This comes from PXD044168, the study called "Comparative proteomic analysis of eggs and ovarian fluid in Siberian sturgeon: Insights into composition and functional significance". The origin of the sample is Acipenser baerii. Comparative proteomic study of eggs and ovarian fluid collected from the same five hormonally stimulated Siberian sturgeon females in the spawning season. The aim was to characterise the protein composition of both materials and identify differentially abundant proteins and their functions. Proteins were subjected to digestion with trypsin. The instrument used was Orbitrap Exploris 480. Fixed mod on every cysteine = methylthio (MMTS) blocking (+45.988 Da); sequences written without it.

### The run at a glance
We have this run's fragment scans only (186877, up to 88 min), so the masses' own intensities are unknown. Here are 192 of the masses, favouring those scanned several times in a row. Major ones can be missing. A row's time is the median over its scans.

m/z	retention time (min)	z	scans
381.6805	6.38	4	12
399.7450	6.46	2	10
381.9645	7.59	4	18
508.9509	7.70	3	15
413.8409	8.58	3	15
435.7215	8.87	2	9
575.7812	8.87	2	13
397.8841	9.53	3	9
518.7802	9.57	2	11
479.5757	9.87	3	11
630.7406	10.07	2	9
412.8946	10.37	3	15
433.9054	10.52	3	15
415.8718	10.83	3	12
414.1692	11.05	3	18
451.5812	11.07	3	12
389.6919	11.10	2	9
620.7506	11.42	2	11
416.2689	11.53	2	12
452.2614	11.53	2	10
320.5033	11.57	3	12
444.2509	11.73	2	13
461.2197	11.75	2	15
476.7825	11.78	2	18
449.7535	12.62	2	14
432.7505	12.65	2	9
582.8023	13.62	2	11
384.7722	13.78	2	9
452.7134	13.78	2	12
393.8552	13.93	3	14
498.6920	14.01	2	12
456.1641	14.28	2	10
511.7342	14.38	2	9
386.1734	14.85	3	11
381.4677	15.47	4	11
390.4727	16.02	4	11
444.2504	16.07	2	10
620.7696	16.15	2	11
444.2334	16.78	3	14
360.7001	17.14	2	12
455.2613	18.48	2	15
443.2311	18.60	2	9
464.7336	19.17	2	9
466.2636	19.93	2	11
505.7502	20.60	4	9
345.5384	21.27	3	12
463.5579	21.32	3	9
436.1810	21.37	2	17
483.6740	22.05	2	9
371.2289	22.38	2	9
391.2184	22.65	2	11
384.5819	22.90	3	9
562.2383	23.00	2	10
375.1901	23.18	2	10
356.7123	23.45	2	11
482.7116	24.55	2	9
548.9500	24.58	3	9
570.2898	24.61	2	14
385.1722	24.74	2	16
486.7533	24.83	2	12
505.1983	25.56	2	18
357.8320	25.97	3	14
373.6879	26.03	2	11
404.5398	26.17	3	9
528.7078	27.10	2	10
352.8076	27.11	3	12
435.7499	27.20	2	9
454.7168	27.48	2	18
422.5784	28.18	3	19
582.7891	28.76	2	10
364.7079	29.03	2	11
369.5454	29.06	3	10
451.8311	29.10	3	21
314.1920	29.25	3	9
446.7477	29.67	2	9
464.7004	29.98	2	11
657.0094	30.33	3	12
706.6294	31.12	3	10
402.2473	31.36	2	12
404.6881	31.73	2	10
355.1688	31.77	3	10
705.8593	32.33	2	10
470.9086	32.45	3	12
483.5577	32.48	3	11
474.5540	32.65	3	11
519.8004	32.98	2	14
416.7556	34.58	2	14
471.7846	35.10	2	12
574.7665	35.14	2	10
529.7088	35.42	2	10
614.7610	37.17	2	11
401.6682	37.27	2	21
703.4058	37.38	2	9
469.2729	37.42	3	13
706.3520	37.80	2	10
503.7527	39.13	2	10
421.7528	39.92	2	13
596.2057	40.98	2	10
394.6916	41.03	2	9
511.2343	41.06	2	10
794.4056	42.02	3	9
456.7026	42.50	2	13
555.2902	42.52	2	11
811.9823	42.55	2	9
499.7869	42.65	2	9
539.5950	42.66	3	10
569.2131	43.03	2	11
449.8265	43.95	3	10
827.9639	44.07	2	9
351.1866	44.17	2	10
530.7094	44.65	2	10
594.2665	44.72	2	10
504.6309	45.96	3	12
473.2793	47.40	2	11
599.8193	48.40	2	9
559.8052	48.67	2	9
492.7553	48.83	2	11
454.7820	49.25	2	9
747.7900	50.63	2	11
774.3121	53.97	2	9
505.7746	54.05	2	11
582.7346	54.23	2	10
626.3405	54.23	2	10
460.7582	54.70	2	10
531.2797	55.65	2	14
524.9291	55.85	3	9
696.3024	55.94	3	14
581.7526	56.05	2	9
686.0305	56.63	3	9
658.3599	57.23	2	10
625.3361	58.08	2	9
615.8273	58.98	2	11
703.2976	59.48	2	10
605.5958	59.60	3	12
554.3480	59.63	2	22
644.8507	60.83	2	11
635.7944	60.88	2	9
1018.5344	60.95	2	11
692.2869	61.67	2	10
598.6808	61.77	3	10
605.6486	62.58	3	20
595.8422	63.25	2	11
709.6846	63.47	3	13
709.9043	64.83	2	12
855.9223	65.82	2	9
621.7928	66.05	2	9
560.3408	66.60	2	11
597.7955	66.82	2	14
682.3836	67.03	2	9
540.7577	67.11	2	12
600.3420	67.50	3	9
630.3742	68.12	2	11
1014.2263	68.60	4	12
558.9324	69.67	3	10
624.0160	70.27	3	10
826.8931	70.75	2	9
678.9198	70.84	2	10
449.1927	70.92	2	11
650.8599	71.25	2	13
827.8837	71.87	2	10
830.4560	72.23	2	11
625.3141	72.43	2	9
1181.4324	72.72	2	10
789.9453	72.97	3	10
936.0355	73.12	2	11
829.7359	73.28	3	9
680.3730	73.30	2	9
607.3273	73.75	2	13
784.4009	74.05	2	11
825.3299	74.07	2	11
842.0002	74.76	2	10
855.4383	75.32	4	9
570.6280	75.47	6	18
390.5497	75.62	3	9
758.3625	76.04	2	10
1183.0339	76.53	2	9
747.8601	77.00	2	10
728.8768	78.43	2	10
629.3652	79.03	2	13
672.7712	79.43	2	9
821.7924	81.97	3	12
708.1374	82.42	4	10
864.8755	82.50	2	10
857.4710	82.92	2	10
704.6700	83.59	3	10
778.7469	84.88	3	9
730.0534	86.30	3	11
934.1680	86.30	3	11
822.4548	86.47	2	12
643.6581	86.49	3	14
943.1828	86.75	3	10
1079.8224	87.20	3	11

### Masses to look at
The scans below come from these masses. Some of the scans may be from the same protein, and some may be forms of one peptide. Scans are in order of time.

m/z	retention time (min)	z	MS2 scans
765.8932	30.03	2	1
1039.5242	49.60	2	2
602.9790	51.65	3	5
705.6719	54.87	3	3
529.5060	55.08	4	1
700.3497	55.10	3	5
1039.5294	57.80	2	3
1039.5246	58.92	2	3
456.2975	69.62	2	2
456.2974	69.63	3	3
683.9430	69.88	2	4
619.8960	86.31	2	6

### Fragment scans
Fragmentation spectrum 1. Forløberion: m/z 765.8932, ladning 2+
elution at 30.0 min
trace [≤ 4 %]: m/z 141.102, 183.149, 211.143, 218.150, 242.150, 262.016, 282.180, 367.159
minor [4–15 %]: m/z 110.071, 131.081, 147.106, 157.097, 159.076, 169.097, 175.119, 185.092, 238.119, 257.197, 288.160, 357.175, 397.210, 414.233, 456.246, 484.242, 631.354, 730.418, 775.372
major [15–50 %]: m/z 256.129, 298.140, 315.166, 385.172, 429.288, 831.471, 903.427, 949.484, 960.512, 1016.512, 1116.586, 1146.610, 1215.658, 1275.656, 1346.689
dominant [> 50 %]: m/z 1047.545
What each peak is: {"175.119": "y1 +R", "631.354": "y5", "730.418": "y6 +V", "831.471": "y7 +T", "960.512": "y8 +E", "1047.545": "y9 +S", "1146.610": "y10 +V", "1275.656": "y11 +E", "1346.689": "y12 +A", "185.092": "b2 +SP", "256.129": "b3 +A", "385.172": "b4 +E", "484.242": "b5 +V", "238.119": "b3-H2O", "367.159": "b4-H2O", "157.097": "a2", "357.175": "a4", "456.246": "a5", "141.102": "internal PA-CO", "169.097": "internal PA", "242.150": "internal IQ", "298.140": "internal PAE", "315.166": "internal VTN", "397.210": "internal PAEV"}
Leading candidate: SPAEVSETVTNIQR
Probability: 99%

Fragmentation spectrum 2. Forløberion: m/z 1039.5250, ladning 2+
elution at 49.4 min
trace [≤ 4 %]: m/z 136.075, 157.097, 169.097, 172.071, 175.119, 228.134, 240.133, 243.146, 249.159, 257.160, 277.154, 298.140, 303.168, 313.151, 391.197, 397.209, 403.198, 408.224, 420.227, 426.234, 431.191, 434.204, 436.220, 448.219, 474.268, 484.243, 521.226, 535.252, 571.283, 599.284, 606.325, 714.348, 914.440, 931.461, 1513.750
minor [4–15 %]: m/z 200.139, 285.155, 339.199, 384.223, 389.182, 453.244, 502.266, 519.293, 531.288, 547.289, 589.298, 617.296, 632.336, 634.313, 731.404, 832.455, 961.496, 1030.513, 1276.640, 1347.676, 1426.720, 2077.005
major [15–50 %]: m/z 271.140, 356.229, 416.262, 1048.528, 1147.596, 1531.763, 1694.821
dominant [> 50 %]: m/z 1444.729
What each peak is: {"175.119": "y1 +R", "416.262": "y3 +IQ", "531.288": "y4 +N(deam)", "632.336": "y5 +T", "731.404": "y6 +V", "832.455": "y7 +T", "961.496": "y8 +E", "1048.528": "y9 +S", "1147.596": "y10 +V", "1276.640": "y11 +E", "1347.676": "y12 +A", "1444.729": "y13 +P", "1531.763": "y14 +S", "1694.821": "y15 +Y", "157.097": "b2 +VG", "271.140": "b3 +N", "384.223": "b4 +I", "547.289": "b5 +Y", "634.313": "b6 +S", "931.461": "b9 +PAE", "1030.513": "b10 +V", "1426.720": "y13-H2O", "1513.750": "y14-H2O", "617.296": "b6-NH3", "714.348": "b7-NH3", "243.146": "a3", "356.229": "a4", "519.293": "a5", "606.325": "a6", "169.097": "internal PA", "172.071": "internal GN", "200.139": "internal NI-CO", "228.134": "internal NI", "249.159": "internal IY-CO", "277.154": "internal IY", "285.155": "internal GNI", "298.140": "internal PAE", "391.197": "internal NIY", "397.209": "internal PAEV", "448.219": "internal GNIY", "484.243": "internal PAEVS", "136.075": "immonium Y"}
Leading candidate: VGNIYSPAEVSETVTN(deam)IQR
Probability: 99%

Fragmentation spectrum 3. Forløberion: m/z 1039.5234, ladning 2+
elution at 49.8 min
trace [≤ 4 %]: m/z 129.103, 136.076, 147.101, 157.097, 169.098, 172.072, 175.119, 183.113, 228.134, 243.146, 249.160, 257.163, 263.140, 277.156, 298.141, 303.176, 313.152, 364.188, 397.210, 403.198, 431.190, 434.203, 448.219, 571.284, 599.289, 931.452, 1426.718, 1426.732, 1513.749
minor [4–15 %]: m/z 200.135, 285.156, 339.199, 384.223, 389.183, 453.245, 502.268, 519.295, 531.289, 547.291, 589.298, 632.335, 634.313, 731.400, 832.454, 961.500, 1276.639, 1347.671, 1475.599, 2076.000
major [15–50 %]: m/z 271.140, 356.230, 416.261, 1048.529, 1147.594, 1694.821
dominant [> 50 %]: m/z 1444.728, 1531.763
The same precursor as scan 2 and at about the same time. Shared peaks include that scan's y8, y9, y10, y11, y12, y13, y14 and y15.
What each peak is: {"175.119": "y1 +R", "303.176": "y2 +Q", "416.261": "y3 +I", "531.289": "y4 +N(deam)", "632.335": "y5 +T", "731.400": "y6 +V", "832.454": "y7 +T", "961.500": "y8 +E", "1048.529": "y9 +S", "1147.594": "y10 +V", "1276.639": "y11 +E", "1347.671": "y12 +A", "1444.728": "y13 +P", "1531.763": "y14 +S", "1694.821": "y15 +Y", "157.097": "b2 +VG", "271.140": "b3 +N", "384.223": "b4 +I", "547.291": "b5 +Y", "634.313": "b6 +S", "931.452": "b9 +PAE", "1426.718": "y13-H2O", "1513.749": "y14-H2O", "129.103": "a2", "243.146": "a3", "356.230": "a4", "519.295": "a5", "169.098": "internal PA", "172.072": "internal GN", "228.134": "internal NI", "249.160": "internal IY-CO", "277.156": "internal IY", "285.156": "internal GNI", "298.141": "internal PAE", "364.188": "internal IYS", "397.210": "internal PAEV", "448.219": "internal GNIY", "136.076": "immonium Y"}
Leading candidate: VGNIYSPAEVSETVTN(deam)IQR
Probability: 99%

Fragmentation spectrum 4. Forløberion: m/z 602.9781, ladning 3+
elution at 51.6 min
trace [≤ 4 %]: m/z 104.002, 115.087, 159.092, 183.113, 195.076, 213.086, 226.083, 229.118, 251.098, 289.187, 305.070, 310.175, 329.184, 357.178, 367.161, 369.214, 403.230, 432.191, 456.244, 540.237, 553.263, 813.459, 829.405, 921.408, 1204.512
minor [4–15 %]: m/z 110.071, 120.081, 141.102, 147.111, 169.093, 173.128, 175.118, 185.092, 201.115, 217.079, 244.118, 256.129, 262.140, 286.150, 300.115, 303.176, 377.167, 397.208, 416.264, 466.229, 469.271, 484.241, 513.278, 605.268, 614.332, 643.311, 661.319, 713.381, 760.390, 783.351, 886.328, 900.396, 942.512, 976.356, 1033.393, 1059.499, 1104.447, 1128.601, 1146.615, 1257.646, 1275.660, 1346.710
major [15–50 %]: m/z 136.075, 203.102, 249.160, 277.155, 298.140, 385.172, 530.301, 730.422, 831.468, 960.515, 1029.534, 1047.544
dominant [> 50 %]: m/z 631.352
Compared with scan 1, the neutral mass is about 276.14 Da heavier. Recurring here: that scan's y5, y6, y7, y8, y9, y10, y11 and y12. Moved by the same mass: scan 1's b4 to 661.319 (b6 here), b5 to 760.390 (b7 here).
What each peak is: {"175.118": "y1 +R", "303.176": "y2 +Q", "416.264": "y3 +I", "530.301": "y4 +N", "631.352": "y5 +T", "730.422": "y6 +V", "831.468": "y7 +T", "960.515": "y8 +E", "1047.544": "y9 +S", "1146.615": "y10 +V", "1275.660": "y11 +E", "1346.710": "y12 +A", "277.155": "b2 +IY", "661.319": "b6", "760.390": "b7 +V", "286.150": "y2-NH3", "513.278": "y4-NH3", "614.332": "y5-NH3", "813.459": "y7-H2O", "942.512": "y8-H2O", "1029.534": "y9-H2O", "1128.601": "y10-H2O", "1257.646": "y11-H2O", "643.311": "b6-H2O", "829.405": "b8-H2O", "1059.499": "b10-H2O", "249.160": "a2", "185.092": "internal SP", "229.118": "internal EV", "256.129": "internal SPA", "298.140": "internal PAE", "329.184": "internal TNI", "385.172": "internal SPAE", "397.208": "internal PAEV", "484.241": "internal PAEVS", "136.075": "immonium Y"}
Leading candidate: IYSPAEVSETVTNIQR
Probability: 99%

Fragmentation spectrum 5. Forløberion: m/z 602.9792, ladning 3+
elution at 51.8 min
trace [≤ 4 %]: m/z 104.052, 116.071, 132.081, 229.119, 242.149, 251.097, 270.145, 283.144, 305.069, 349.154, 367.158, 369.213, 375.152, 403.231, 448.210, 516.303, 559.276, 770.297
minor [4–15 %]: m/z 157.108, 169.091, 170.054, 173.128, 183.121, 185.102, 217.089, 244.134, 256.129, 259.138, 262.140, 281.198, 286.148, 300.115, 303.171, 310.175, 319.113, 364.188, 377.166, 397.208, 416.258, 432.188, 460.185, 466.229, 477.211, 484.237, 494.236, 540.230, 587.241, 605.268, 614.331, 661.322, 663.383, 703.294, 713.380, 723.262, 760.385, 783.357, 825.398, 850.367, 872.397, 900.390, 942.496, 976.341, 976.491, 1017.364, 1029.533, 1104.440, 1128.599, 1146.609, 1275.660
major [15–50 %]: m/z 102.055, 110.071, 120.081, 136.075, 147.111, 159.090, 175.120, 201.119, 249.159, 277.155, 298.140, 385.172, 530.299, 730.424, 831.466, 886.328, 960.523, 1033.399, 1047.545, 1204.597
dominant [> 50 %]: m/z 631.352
Same precursor as scan 4 and at about the same time. The peaks in common include scan 4's y4, y5, y6, y7, y8, y9, y10 and y11.
What each peak is: {"175.120": "y1 +R", "416.258": "y3 +IQ", "530.299": "y4 +N", "631.352": "y5 +T", "730.424": "y6 +V", "831.466": "y7 +T", "960.523": "y8 +E", "1047.545": "y9 +S", "1146.609": "y10 +V", "1275.660": "y11 +E", "277.155": "b2 +IY", "364.188": "b3 +S", "661.322": "b6 +PAE", "760.385": "b7 +V", "157.108": "y1-H2O", "286.148": "y2-NH3", "614.331": "y5-NH3", "713.380": "y6-NH3", "942.496": "y8-H2O", "1029.533": "y9-H2O", "1128.599": "y10-H2O", "249.159": "a2", "229.119": "internal EV", "242.149": "internal IQ", "256.129": "internal SPA", "298.140": "internal PAE", "385.172": "internal SPAE", "397.208": "internal PAEV", "484.237": "internal PAEVS", "102.055": "immonium E", "136.075": "immonium Y"}
Leading candidate: IYSPAEVSETVTNIQR
Probability: 99%

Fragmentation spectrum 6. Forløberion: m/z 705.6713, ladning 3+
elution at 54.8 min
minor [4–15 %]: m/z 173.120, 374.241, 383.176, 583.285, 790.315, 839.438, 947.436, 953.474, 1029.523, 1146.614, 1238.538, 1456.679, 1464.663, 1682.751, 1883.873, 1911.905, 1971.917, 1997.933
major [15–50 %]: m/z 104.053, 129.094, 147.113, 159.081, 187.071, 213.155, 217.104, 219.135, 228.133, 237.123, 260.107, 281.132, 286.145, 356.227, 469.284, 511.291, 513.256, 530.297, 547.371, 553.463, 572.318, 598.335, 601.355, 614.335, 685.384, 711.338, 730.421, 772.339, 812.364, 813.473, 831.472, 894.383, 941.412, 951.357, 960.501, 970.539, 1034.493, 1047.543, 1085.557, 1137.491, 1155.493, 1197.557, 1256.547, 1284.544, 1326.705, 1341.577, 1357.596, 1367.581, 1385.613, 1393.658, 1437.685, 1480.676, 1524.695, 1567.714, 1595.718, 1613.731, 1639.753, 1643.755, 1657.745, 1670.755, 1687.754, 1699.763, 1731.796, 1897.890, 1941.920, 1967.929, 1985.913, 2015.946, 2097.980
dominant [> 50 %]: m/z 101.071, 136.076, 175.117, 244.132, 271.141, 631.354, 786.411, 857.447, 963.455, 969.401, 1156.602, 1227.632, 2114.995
Compared with scan 2, this peptide measures about 36.96 Da heavier. Shared peaks include that scan's b3 and y1. Moved by the same mass: that scan's y15 to 1731.796.
What each peak is: {"175.117": "y1 +R", "530.297": "y4 +NIQ", "631.354": "y5 +T", "730.421": "y6 +V", "831.472": "y7 +T", "960.501": "y8 +E", "1047.543": "y9 +S", "1146.614": "y10 +V", "1731.796": "y15", "2015.946": "y18 +GNI", "271.141": "b3 +VGN", "969.401": "b9", "1155.493": "b11 +VS", "1284.544": "b12 +E", "1385.613": "b13 +T", "1699.763": "b16 +VTN", "614.335": "y5-NH3", "813.473": "y7-H2O", "1029.523": "y9-H2O", "1464.663": "y13-NH3", "1941.920": "y17-NH3", "1997.933": "y18-H2O", "1137.491": "b11-H2O", "1367.581": "b13-H2O", "1567.714": "b15-H2O", "1682.751": "b16-NH3", "941.412": "a9", "1256.547": "a12", "1357.596": "a13", "2114.995": "precursor", "101.071": "immonium Q", "136.076": "immonium Y"}
Leading candidate: VGNIYSPAEVSETVTNIQR, carrying a calcium ion in place of two protons (+37.947 Da) at an undetermined site
Probability: 90%

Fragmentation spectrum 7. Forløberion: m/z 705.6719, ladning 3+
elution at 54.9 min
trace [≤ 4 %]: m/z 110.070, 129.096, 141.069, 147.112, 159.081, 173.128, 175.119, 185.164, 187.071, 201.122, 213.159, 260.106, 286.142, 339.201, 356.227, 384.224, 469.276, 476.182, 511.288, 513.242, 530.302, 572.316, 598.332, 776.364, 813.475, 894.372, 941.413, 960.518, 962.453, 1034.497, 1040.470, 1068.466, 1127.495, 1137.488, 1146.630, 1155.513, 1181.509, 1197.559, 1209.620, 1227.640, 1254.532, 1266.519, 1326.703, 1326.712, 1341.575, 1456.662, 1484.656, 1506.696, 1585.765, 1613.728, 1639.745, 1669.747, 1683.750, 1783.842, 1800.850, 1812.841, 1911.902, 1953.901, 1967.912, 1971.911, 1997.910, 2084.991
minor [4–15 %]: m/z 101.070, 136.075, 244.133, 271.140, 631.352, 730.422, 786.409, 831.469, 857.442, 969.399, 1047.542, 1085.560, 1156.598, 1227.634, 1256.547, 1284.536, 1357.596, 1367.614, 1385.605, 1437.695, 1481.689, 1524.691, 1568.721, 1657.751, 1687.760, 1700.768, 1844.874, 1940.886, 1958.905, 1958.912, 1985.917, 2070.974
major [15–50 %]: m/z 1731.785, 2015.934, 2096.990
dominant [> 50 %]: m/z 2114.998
The same precursor as scan 6 and at about the same time. The peaks in common include that scan's y4, y5, y6, y7, y8, y9, y15 and y18.
What each peak is: {"175.119": "y1 +R", "530.302": "y4 +NIQ", "631.352": "y5 +T", "730.422": "y6 +V", "831.469": "y7 +T", "960.518": "y8 +E", "1047.542": "y9 +S", "1481.689": "y13", "1568.721": "y14 +S", "1731.785": "y15 +Y", "1844.874": "y16 +I", "1958.912": "y17 +N", "2015.934": "y18 +G", "271.140": "b3 +VGN", "384.224": "b4 +I", "969.399": "b9", "1068.466": "b10 +V", "1284.536": "b12 +SE", "1484.656": "b14 +TV", "1812.841": "b17 +TNI", "1940.886": "b18 +Q", "1367.614": "y12-NH3", "1997.910": "y18-H2O", "1137.488": "b11-H2O", "356.227": "a4", "1040.470": "a10", "1256.547": "a12", "1456.662": "a14", "2114.998": "precursor", "101.070": "immonium Q", "136.075": "immonium Y"}
Leading candidate: VGNIYSPAEVSETVTNIQR + a calcium ion in place of two protons (+37.947 Da) (site open)
Probability: 90%

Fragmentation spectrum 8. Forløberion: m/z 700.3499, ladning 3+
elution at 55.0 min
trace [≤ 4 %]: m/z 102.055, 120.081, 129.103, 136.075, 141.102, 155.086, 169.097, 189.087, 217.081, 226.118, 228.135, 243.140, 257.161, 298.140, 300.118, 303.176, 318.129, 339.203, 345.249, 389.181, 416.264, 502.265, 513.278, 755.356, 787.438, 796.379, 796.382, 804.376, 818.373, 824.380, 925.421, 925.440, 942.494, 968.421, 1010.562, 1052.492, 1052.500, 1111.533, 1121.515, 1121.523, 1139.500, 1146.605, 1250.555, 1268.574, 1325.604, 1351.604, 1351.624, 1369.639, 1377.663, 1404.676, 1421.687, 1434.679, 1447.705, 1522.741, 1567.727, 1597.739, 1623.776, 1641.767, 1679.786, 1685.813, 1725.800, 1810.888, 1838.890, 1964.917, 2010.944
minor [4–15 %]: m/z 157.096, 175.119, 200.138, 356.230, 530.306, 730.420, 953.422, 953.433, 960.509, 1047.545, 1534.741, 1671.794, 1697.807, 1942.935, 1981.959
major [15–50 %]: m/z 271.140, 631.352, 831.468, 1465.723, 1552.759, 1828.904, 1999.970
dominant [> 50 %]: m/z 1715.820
Compared with scan 6, this peptide measures about 15.96 Da lighter. Shared peaks include that scan's y1, y4, y5, y6, y7, y8, y9 and y10. Moved by the same mass: that scan's b9 to 953.433, b12 to 1268.574, y15 to 1715.820, y18 to 1999.970.
What each peak is: {"175.119": "y1 +R", "303.176": "y2 +Q", "416.264": "y3 +I", "530.306": "y4 +N", "631.352": "y5 +T", "730.420": "y6 +V", "831.468": "y7 +T", "960.509": "y8 +E", "1047.545": "y9 +S", "1146.605": "y10 +V", "1465.723": "y13 +PAE(na)", "1552.759": "y14 +S", "1715.820": "y15 +Y", "1828.904": "y16 +I", "1942.935": "y17 +N", "1999.970": "y18 +G", "157.096": "b2 +VG", "271.140": "b3 +N", "953.433": "b9", "1052.500": "b10 +V", "1268.574": "b12 +SE", "513.278": "y4-NH3", "942.494": "y8-H2O", "1447.705": "y13-H2O", "1534.741": "y14-H2O", "1697.807": "y15-H2O", "1810.888": "y16-H2O", "1981.959": "y18-H2O", "1121.523": "b11-H2O", "1250.555": "b12-H2O", "1351.604": "b13-H2O", "129.103": "a2", "925.440": "a9", "141.102": "internal PA-CO", "169.097": "internal PA", "189.087": "internal SE-CO", "200.138": "internal NI-CO", "217.081": "internal SE", "228.135": "internal NI", "300.118": "internal SET-H2O", "318.129": "internal SET", "102.055": "immonium E", "136.075": "immonium Y"}
Leading candidate: VGNIYSPAEVSETVTNIQR with a sodium ion in place of a proton (+21.982 Da); the site is not settled
Probability: 90%

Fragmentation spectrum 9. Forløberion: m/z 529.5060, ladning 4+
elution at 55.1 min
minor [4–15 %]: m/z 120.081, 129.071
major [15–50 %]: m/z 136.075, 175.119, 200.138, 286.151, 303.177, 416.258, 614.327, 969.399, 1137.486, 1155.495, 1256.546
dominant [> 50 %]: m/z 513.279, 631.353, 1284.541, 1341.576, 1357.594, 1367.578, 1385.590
What each peak is: {"175.119": "y1 +R", "303.177": "y2 +Q", "416.258": "y3 +I", "631.353": "y5 +TN", "969.399": "b9", "1155.495": "b11 +VS", "1284.541": "b12 +E", "1385.590": "b13 +T", "286.151": "y2-NH3", "513.279": "y4-NH3", "614.327": "y5-NH3", "1137.486": "b11-H2O", "1367.578": "b13-H2O", "1256.546": "a12", "1357.594": "a13", "136.075": "immonium Y"}
Leading candidate: VGNIYSPAEVSETVTNIQR with a calcium ion in place of two protons (+37.947 Da) (unlocalised)
Probability: 40%
Not ruled out: other (prob. 60%)

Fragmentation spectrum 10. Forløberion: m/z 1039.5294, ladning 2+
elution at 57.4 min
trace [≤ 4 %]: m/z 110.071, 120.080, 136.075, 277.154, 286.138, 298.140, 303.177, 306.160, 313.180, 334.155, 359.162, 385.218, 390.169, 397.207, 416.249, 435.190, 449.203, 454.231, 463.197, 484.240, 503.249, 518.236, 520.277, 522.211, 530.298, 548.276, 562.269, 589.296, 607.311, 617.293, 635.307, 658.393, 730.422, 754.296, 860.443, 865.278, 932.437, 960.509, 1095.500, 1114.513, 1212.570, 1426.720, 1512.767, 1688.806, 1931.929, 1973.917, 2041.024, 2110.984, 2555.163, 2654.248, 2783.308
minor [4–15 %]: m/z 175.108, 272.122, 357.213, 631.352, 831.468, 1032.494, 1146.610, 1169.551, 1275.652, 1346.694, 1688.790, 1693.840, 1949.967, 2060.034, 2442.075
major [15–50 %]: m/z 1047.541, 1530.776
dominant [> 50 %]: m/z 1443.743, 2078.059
Compared with scan 8, this peptide measures about 20.98 Da lighter. Shared peaks include scan 8's y2, y5, y6, y7, y8, y9 and y10. Moved by the same mass: that scan's b9 to 932.437.
What each peak is: {"303.177": "y2 +QR", "631.352": "y5 +TNI", "730.422": "y6 +V", "831.468": "y7 +T", "960.509": "y8 +E", "1047.541": "y9 +S", "1146.610": "y10 +V", "1275.652": "y11 +E", "1346.694": "y12 +A", "1443.743": "y13 +P", "1530.776": "y14 +S", "1693.840": "y15 +Y", "272.122": "b3 +VGN(deam)", "548.276": "b5 +IY", "635.307": "b6 +S", "932.437": "b9 +PAE", "1426.720": "y13-NH3", "1512.767": "y14-H2O", "617.293": "b6-H2O", "520.277": "a5", "607.311": "a6", "277.154": "internal IY", "286.138": "internal GN(deam)I", "298.140": "internal PAE", "397.207": "internal PAEV", "449.203": "internal GN(deam)IY", "484.240": "internal PAEVS", "136.075": "immonium Y"}
Leading candidate: VGN(deam)IYSPAEVSETVTNIQR
Probability: 95%

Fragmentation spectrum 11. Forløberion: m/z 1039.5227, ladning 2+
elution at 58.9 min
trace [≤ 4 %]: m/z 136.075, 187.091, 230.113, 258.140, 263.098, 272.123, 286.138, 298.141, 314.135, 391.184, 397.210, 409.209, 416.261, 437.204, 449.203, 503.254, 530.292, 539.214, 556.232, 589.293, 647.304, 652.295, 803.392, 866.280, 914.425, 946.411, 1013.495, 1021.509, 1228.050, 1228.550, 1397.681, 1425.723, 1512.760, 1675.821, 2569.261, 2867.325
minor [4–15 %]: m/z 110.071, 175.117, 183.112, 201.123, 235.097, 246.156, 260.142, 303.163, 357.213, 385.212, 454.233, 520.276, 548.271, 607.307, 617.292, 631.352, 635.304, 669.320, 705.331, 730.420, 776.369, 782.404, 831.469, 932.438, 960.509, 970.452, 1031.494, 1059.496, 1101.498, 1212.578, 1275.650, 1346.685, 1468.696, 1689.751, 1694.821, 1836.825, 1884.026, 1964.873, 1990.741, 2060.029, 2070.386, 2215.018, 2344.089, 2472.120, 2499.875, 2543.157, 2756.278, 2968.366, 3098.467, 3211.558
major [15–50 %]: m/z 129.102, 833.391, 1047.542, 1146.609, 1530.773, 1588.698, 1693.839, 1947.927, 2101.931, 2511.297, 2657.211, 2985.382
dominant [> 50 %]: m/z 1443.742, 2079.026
The same precursor as scan 10. Recurring here: scan 10's y8, y9, y10, y11, y12, y13, y14 and y15.
What each peak is: {"175.117": "y1 +R", "416.261": "y3 +IQ", "631.352": "y5 +TN", "730.420": "y6 +V", "831.469": "y7 +T", "960.509": "y8 +E", "1047.542": "y9 +S", "1146.609": "y10 +V", "1275.650": "y11 +E", "1346.685": "y12 +A", "1443.742": "y13 +P", "1530.773": "y14 +S", "1693.839": "y15 +Y", "272.123": "b3 +VGN(deam)", "385.212": "b4 +I", "548.271": "b5 +Y", "635.304": "b6 +S", "803.392": "b8 +PA", "932.438": "b9 +E", "1031.494": "b10 +V", "1425.723": "y13-H2O", "1512.760": "y14-H2O", "1675.821": "y15-H2O", "617.292": "b6-H2O", "914.425": "b9-H2O", "1013.495": "b10-H2O", "129.102": "a2", "357.213": "a4", "520.276": "a5", "607.307": "a6", "183.112": "internal TV-H2O", "201.123": "internal TV", "286.138": "internal GN(deam)I", "298.141": "internal PAE", "397.210": "internal PAEV", "449.203": "internal GN(deam)IY", "136.075": "immonium Y"}
Leading candidate: VGN(deam)IYSPAEVSETVTNIQR
Probability: 95%

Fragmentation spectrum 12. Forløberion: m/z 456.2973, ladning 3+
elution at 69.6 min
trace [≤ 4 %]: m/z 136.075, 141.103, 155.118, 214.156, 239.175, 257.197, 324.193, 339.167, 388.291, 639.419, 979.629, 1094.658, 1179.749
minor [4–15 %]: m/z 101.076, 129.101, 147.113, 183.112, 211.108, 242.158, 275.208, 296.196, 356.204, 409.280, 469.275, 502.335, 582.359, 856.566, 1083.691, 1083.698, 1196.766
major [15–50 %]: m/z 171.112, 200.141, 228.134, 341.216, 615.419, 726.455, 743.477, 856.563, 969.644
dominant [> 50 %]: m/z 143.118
What each peak is: {"147.113": "y1 +K", "275.208": "y2 +K", "388.291": "y3 +I", "502.335": "y4 +N", "615.419": "y5 +L", "743.477": "y6 +Q", "856.563": "y7 +L", "969.644": "y8 +L", "1083.691": "y9 +N", "1196.766": "y10 +L", "171.112": "b2 +GI", "129.101": "y1-H2O", "257.197": "y2-H2O", "726.455": "y6-NH3", "1179.749": "y10-NH3", "143.118": "a2", "200.141": "internal LN-CO", "228.134": "internal LN", "341.216": "internal ILN", "469.275": "internal NLLQ"}
Leading candidate: GILNLLQLNIKK
Probability: 99%

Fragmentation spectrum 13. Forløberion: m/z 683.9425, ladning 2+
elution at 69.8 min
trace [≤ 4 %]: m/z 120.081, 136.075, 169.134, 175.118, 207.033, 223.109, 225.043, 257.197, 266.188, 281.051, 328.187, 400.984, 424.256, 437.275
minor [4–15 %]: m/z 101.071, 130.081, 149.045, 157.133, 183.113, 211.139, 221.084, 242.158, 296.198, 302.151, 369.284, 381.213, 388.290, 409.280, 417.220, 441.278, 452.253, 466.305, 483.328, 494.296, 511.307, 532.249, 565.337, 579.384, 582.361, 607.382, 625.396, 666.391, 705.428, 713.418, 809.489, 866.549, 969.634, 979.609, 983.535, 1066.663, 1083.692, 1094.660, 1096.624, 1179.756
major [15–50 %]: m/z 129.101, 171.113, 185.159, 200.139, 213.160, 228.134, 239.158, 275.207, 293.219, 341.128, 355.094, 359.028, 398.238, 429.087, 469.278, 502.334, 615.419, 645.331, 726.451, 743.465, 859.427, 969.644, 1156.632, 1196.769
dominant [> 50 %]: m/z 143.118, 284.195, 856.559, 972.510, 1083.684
The same neutral mass as scan 12, in a different charge state and at about the same time. The peaks in common include that scan's y3, y4, y5, y6, y7, y8, y9 and y10.
What each peak is: {"275.207": "y2 +KK", "388.290": "y3 +I", "502.334": "y4 +N", "615.419": "y5 +L", "743.465": "y6 +Q", "856.559": "y7 +L", "969.644": "y8 +L", "1083.692": "y9 +N", "1196.769": "y10 +L", "171.113": "b2 +GI", "284.195": "b3 +L", "398.238": "b4 +N", "129.101": "y1-H2O", "257.197": "y2-H2O", "726.451": "y6-NH3", "1066.663": "y9-NH3", "1179.756": "y10-NH3", "266.188": "b3-H2O", "381.213": "b4-NH3", "494.296": "b5-NH3", "607.382": "b6-NH3", "143.118": "a2", "200.139": "internal LN-CO", "228.134": "internal LN", "469.278": "internal NLLQ", "101.071": "immonium Q"}
Leading candidate: GILNLLQLNIKK
Probability: 99%
Looks chimeric with: LVAIIDVIDQNR (2+, m/z 684.90): y1 175.118, b2 213.160, y3 417.220, y4 532.249, y5 645.331, y7 859.427, y8 972.510, y10 1156.632

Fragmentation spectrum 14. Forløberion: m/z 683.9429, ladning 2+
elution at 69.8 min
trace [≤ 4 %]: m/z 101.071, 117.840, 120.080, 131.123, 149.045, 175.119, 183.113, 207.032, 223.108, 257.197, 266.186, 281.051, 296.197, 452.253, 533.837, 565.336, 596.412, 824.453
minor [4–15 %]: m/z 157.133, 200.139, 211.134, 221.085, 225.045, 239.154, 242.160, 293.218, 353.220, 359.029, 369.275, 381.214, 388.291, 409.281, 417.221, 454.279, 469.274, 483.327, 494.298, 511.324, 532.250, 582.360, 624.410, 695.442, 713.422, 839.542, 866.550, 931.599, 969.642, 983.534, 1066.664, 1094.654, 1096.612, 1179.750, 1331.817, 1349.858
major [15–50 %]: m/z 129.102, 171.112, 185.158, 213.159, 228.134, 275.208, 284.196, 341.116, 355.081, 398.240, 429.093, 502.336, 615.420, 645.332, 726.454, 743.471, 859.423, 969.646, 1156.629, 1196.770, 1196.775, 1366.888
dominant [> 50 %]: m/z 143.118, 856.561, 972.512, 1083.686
Same precursor as scan 13 and at about the same time. The peaks in common include that scan's y3, y4, y5, y6, y7, y8, y9 and y10.
What each peak is: {"275.208": "y2 +KK", "388.291": "y3 +I", "502.336": "y4 +N", "615.420": "y5 +L", "743.471": "y6 +Q", "856.561": "y7 +L", "969.646": "y8 +L", "1083.686": "y9 +N", "1196.775": "y10 +L", "171.112": "b2 +GI", "284.196": "b3 +L", "398.240": "b4 +N", "511.324": "b5 +L", "624.410": "b6 +L", "129.102": "y1-H2O", "257.197": "y2-H2O", "726.454": "y6-NH3", "839.542": "y7-NH3", "1066.664": "y9-NH3", "533.837": "y9-NH3++", "1179.750": "y10-NH3", "266.186": "b3-H2O", "381.214": "b4-NH3", "494.298": "b5-NH3", "143.118": "a2", "483.327": "a5", "596.412": "a6", "200.139": "internal LN-CO", "228.134": "internal LN", "469.274": "internal NLLQ", "101.071": "immonium Q"}
Leading candidate: GILNLLQLNIKK
Probability: 99%
Looks chimeric with: LVAIIDVIDQNR (2+, m/z 684.90): y1 175.119, b2 213.159, y3 417.221, y4 532.250, y5 645.332, y7 859.423, y8 972.512, y10 1156.629

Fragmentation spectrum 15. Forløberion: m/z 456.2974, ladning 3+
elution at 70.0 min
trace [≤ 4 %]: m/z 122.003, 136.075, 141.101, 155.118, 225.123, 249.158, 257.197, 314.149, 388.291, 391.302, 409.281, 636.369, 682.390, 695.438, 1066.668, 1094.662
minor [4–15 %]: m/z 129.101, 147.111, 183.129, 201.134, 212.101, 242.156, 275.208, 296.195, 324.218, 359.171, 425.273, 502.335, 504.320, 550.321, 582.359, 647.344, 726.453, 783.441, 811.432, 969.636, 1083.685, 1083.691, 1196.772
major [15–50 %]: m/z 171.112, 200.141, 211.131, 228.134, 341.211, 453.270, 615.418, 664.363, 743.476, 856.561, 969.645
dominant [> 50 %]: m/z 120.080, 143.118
The same neutral mass as scan 13, in a different charge state and at about the same time. The peaks in common include that scan's y3, y4, y5, y6, y7, y8, y9 and y10.
What each peak is: {"147.111": "y1 +K", "275.208": "y2 +K", "388.291": "y3 +I", "502.335": "y4 +N", "615.418": "y5 +L", "743.476": "y6 +Q", "856.561": "y7 +L", "969.645": "y8 +L", "1083.691": "y9 +N", "1196.772": "y10 +L", "171.112": "b2 +GI", "129.101": "y1-H2O", "257.197": "y2-H2O", "726.453": "y6-NH3", "1066.668": "y9-NH3", "143.118": "a2", "200.141": "internal LN-CO", "228.134": "internal LN"}
Leading candidate: GILNLLQLNIKK
Probability: 99%

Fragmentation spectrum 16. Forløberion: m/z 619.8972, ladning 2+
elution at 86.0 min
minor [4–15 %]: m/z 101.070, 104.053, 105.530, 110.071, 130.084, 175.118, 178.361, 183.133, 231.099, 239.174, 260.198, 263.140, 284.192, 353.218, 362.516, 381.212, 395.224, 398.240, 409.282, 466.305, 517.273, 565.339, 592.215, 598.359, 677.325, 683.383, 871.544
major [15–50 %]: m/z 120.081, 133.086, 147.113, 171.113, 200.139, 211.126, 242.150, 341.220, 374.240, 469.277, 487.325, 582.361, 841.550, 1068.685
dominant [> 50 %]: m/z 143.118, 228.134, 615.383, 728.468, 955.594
Compared with scan 12, the neutral mass is about 128.09 Da lighter. Recurring here: scan 12's b2 and y1. Shifted by that mass: scan 12's y3 to 260.198 (y2 here), y4 to 374.240 (y3 here), y5 to 487.325 (y4 here), y6 to 615.383 (y5 here), y7 to 728.468 (y6 here).
What each peak is: {"147.113": "y1 +K", "260.198": "y2 +I", "374.240": "y3 +N", "487.325": "y4 +L", "615.383": "y5 +Q", "728.468": "y6 +L", "841.550": "y7 +L", "955.594": "y8 +N", "1068.685": "y9 +L", "171.113": "b2 +GI", "398.240": "b4 +LN", "130.084": "y1-NH3", "598.359": "y5-NH3", "381.212": "b4-NH3", "143.118": "a2", "200.139": "internal LN-CO", "228.134": "internal LN", "242.150": "internal LQ", "341.220": "internal ILN", "469.277": "internal NLLQ", "101.070": "immonium Q"}
Leading candidate: GILNLLQLNIK
Probability: 99%

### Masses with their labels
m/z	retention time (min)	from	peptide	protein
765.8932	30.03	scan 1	SPAEVSETVTNIQR	Vitellogenin (A0A662YPP2)
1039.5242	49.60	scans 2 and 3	VGNIYSPAEVSETVTN(deam)IQR	Vitellogenin (A0A662YPP2)
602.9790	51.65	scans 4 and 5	IYSPAEVSETVTNIQR	Vitellogenin (A0A662YPP2)
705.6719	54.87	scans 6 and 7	VGNIYSPAEVSETVTNIQR with a calcium ion in place of two protons (+37.947 Da) (unlocalised)	Vitellogenin (A0A662YPP2)
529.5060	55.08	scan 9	VGNIYSPAEVSETVTNIQR plus a calcium ion in place of two protons (+37.947 Da), site not determined (only a guess)	Vitellogenin (A0A662YPP2), if the peptide is right
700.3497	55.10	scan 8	VGNIYSPAEVSETVTNIQR + a sodium ion in place of a proton (+21.982 Da) (site open)	Vitellogenin (A0A662YPP2)
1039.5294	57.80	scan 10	VGN(deam)IYSPAEVSETVTNIQR	Vitellogenin (A0A662YPP2)
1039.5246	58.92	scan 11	VGN(deam)IYSPAEVSETVTNIQR	Vitellogenin (A0A662YPP2)
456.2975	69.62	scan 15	GILNLLQLNIKK	Vitellogenin (A0A662YPP2)
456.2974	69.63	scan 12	GILNLLQLNIKK	Vitellogenin (A0A662YPP2)
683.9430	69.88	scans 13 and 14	GILNLLQLNIKK	Vitellogenin (A0A662YPP2)
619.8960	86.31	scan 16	GILNLLQLNIK	Vitellogenin (A0A662YPP2)

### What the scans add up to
- Scans 1, 2, 3, 4, 5, 6, 7, 8, 10, 11, 12, 13, 14, 15 and 16: 5 peptides of Vitellogenin (EOD39_12989, A0A662YPP2, Acipenser ruthenus). These scans cover residues 112-142 of its 1635 residues. Scan 9 may belong here too.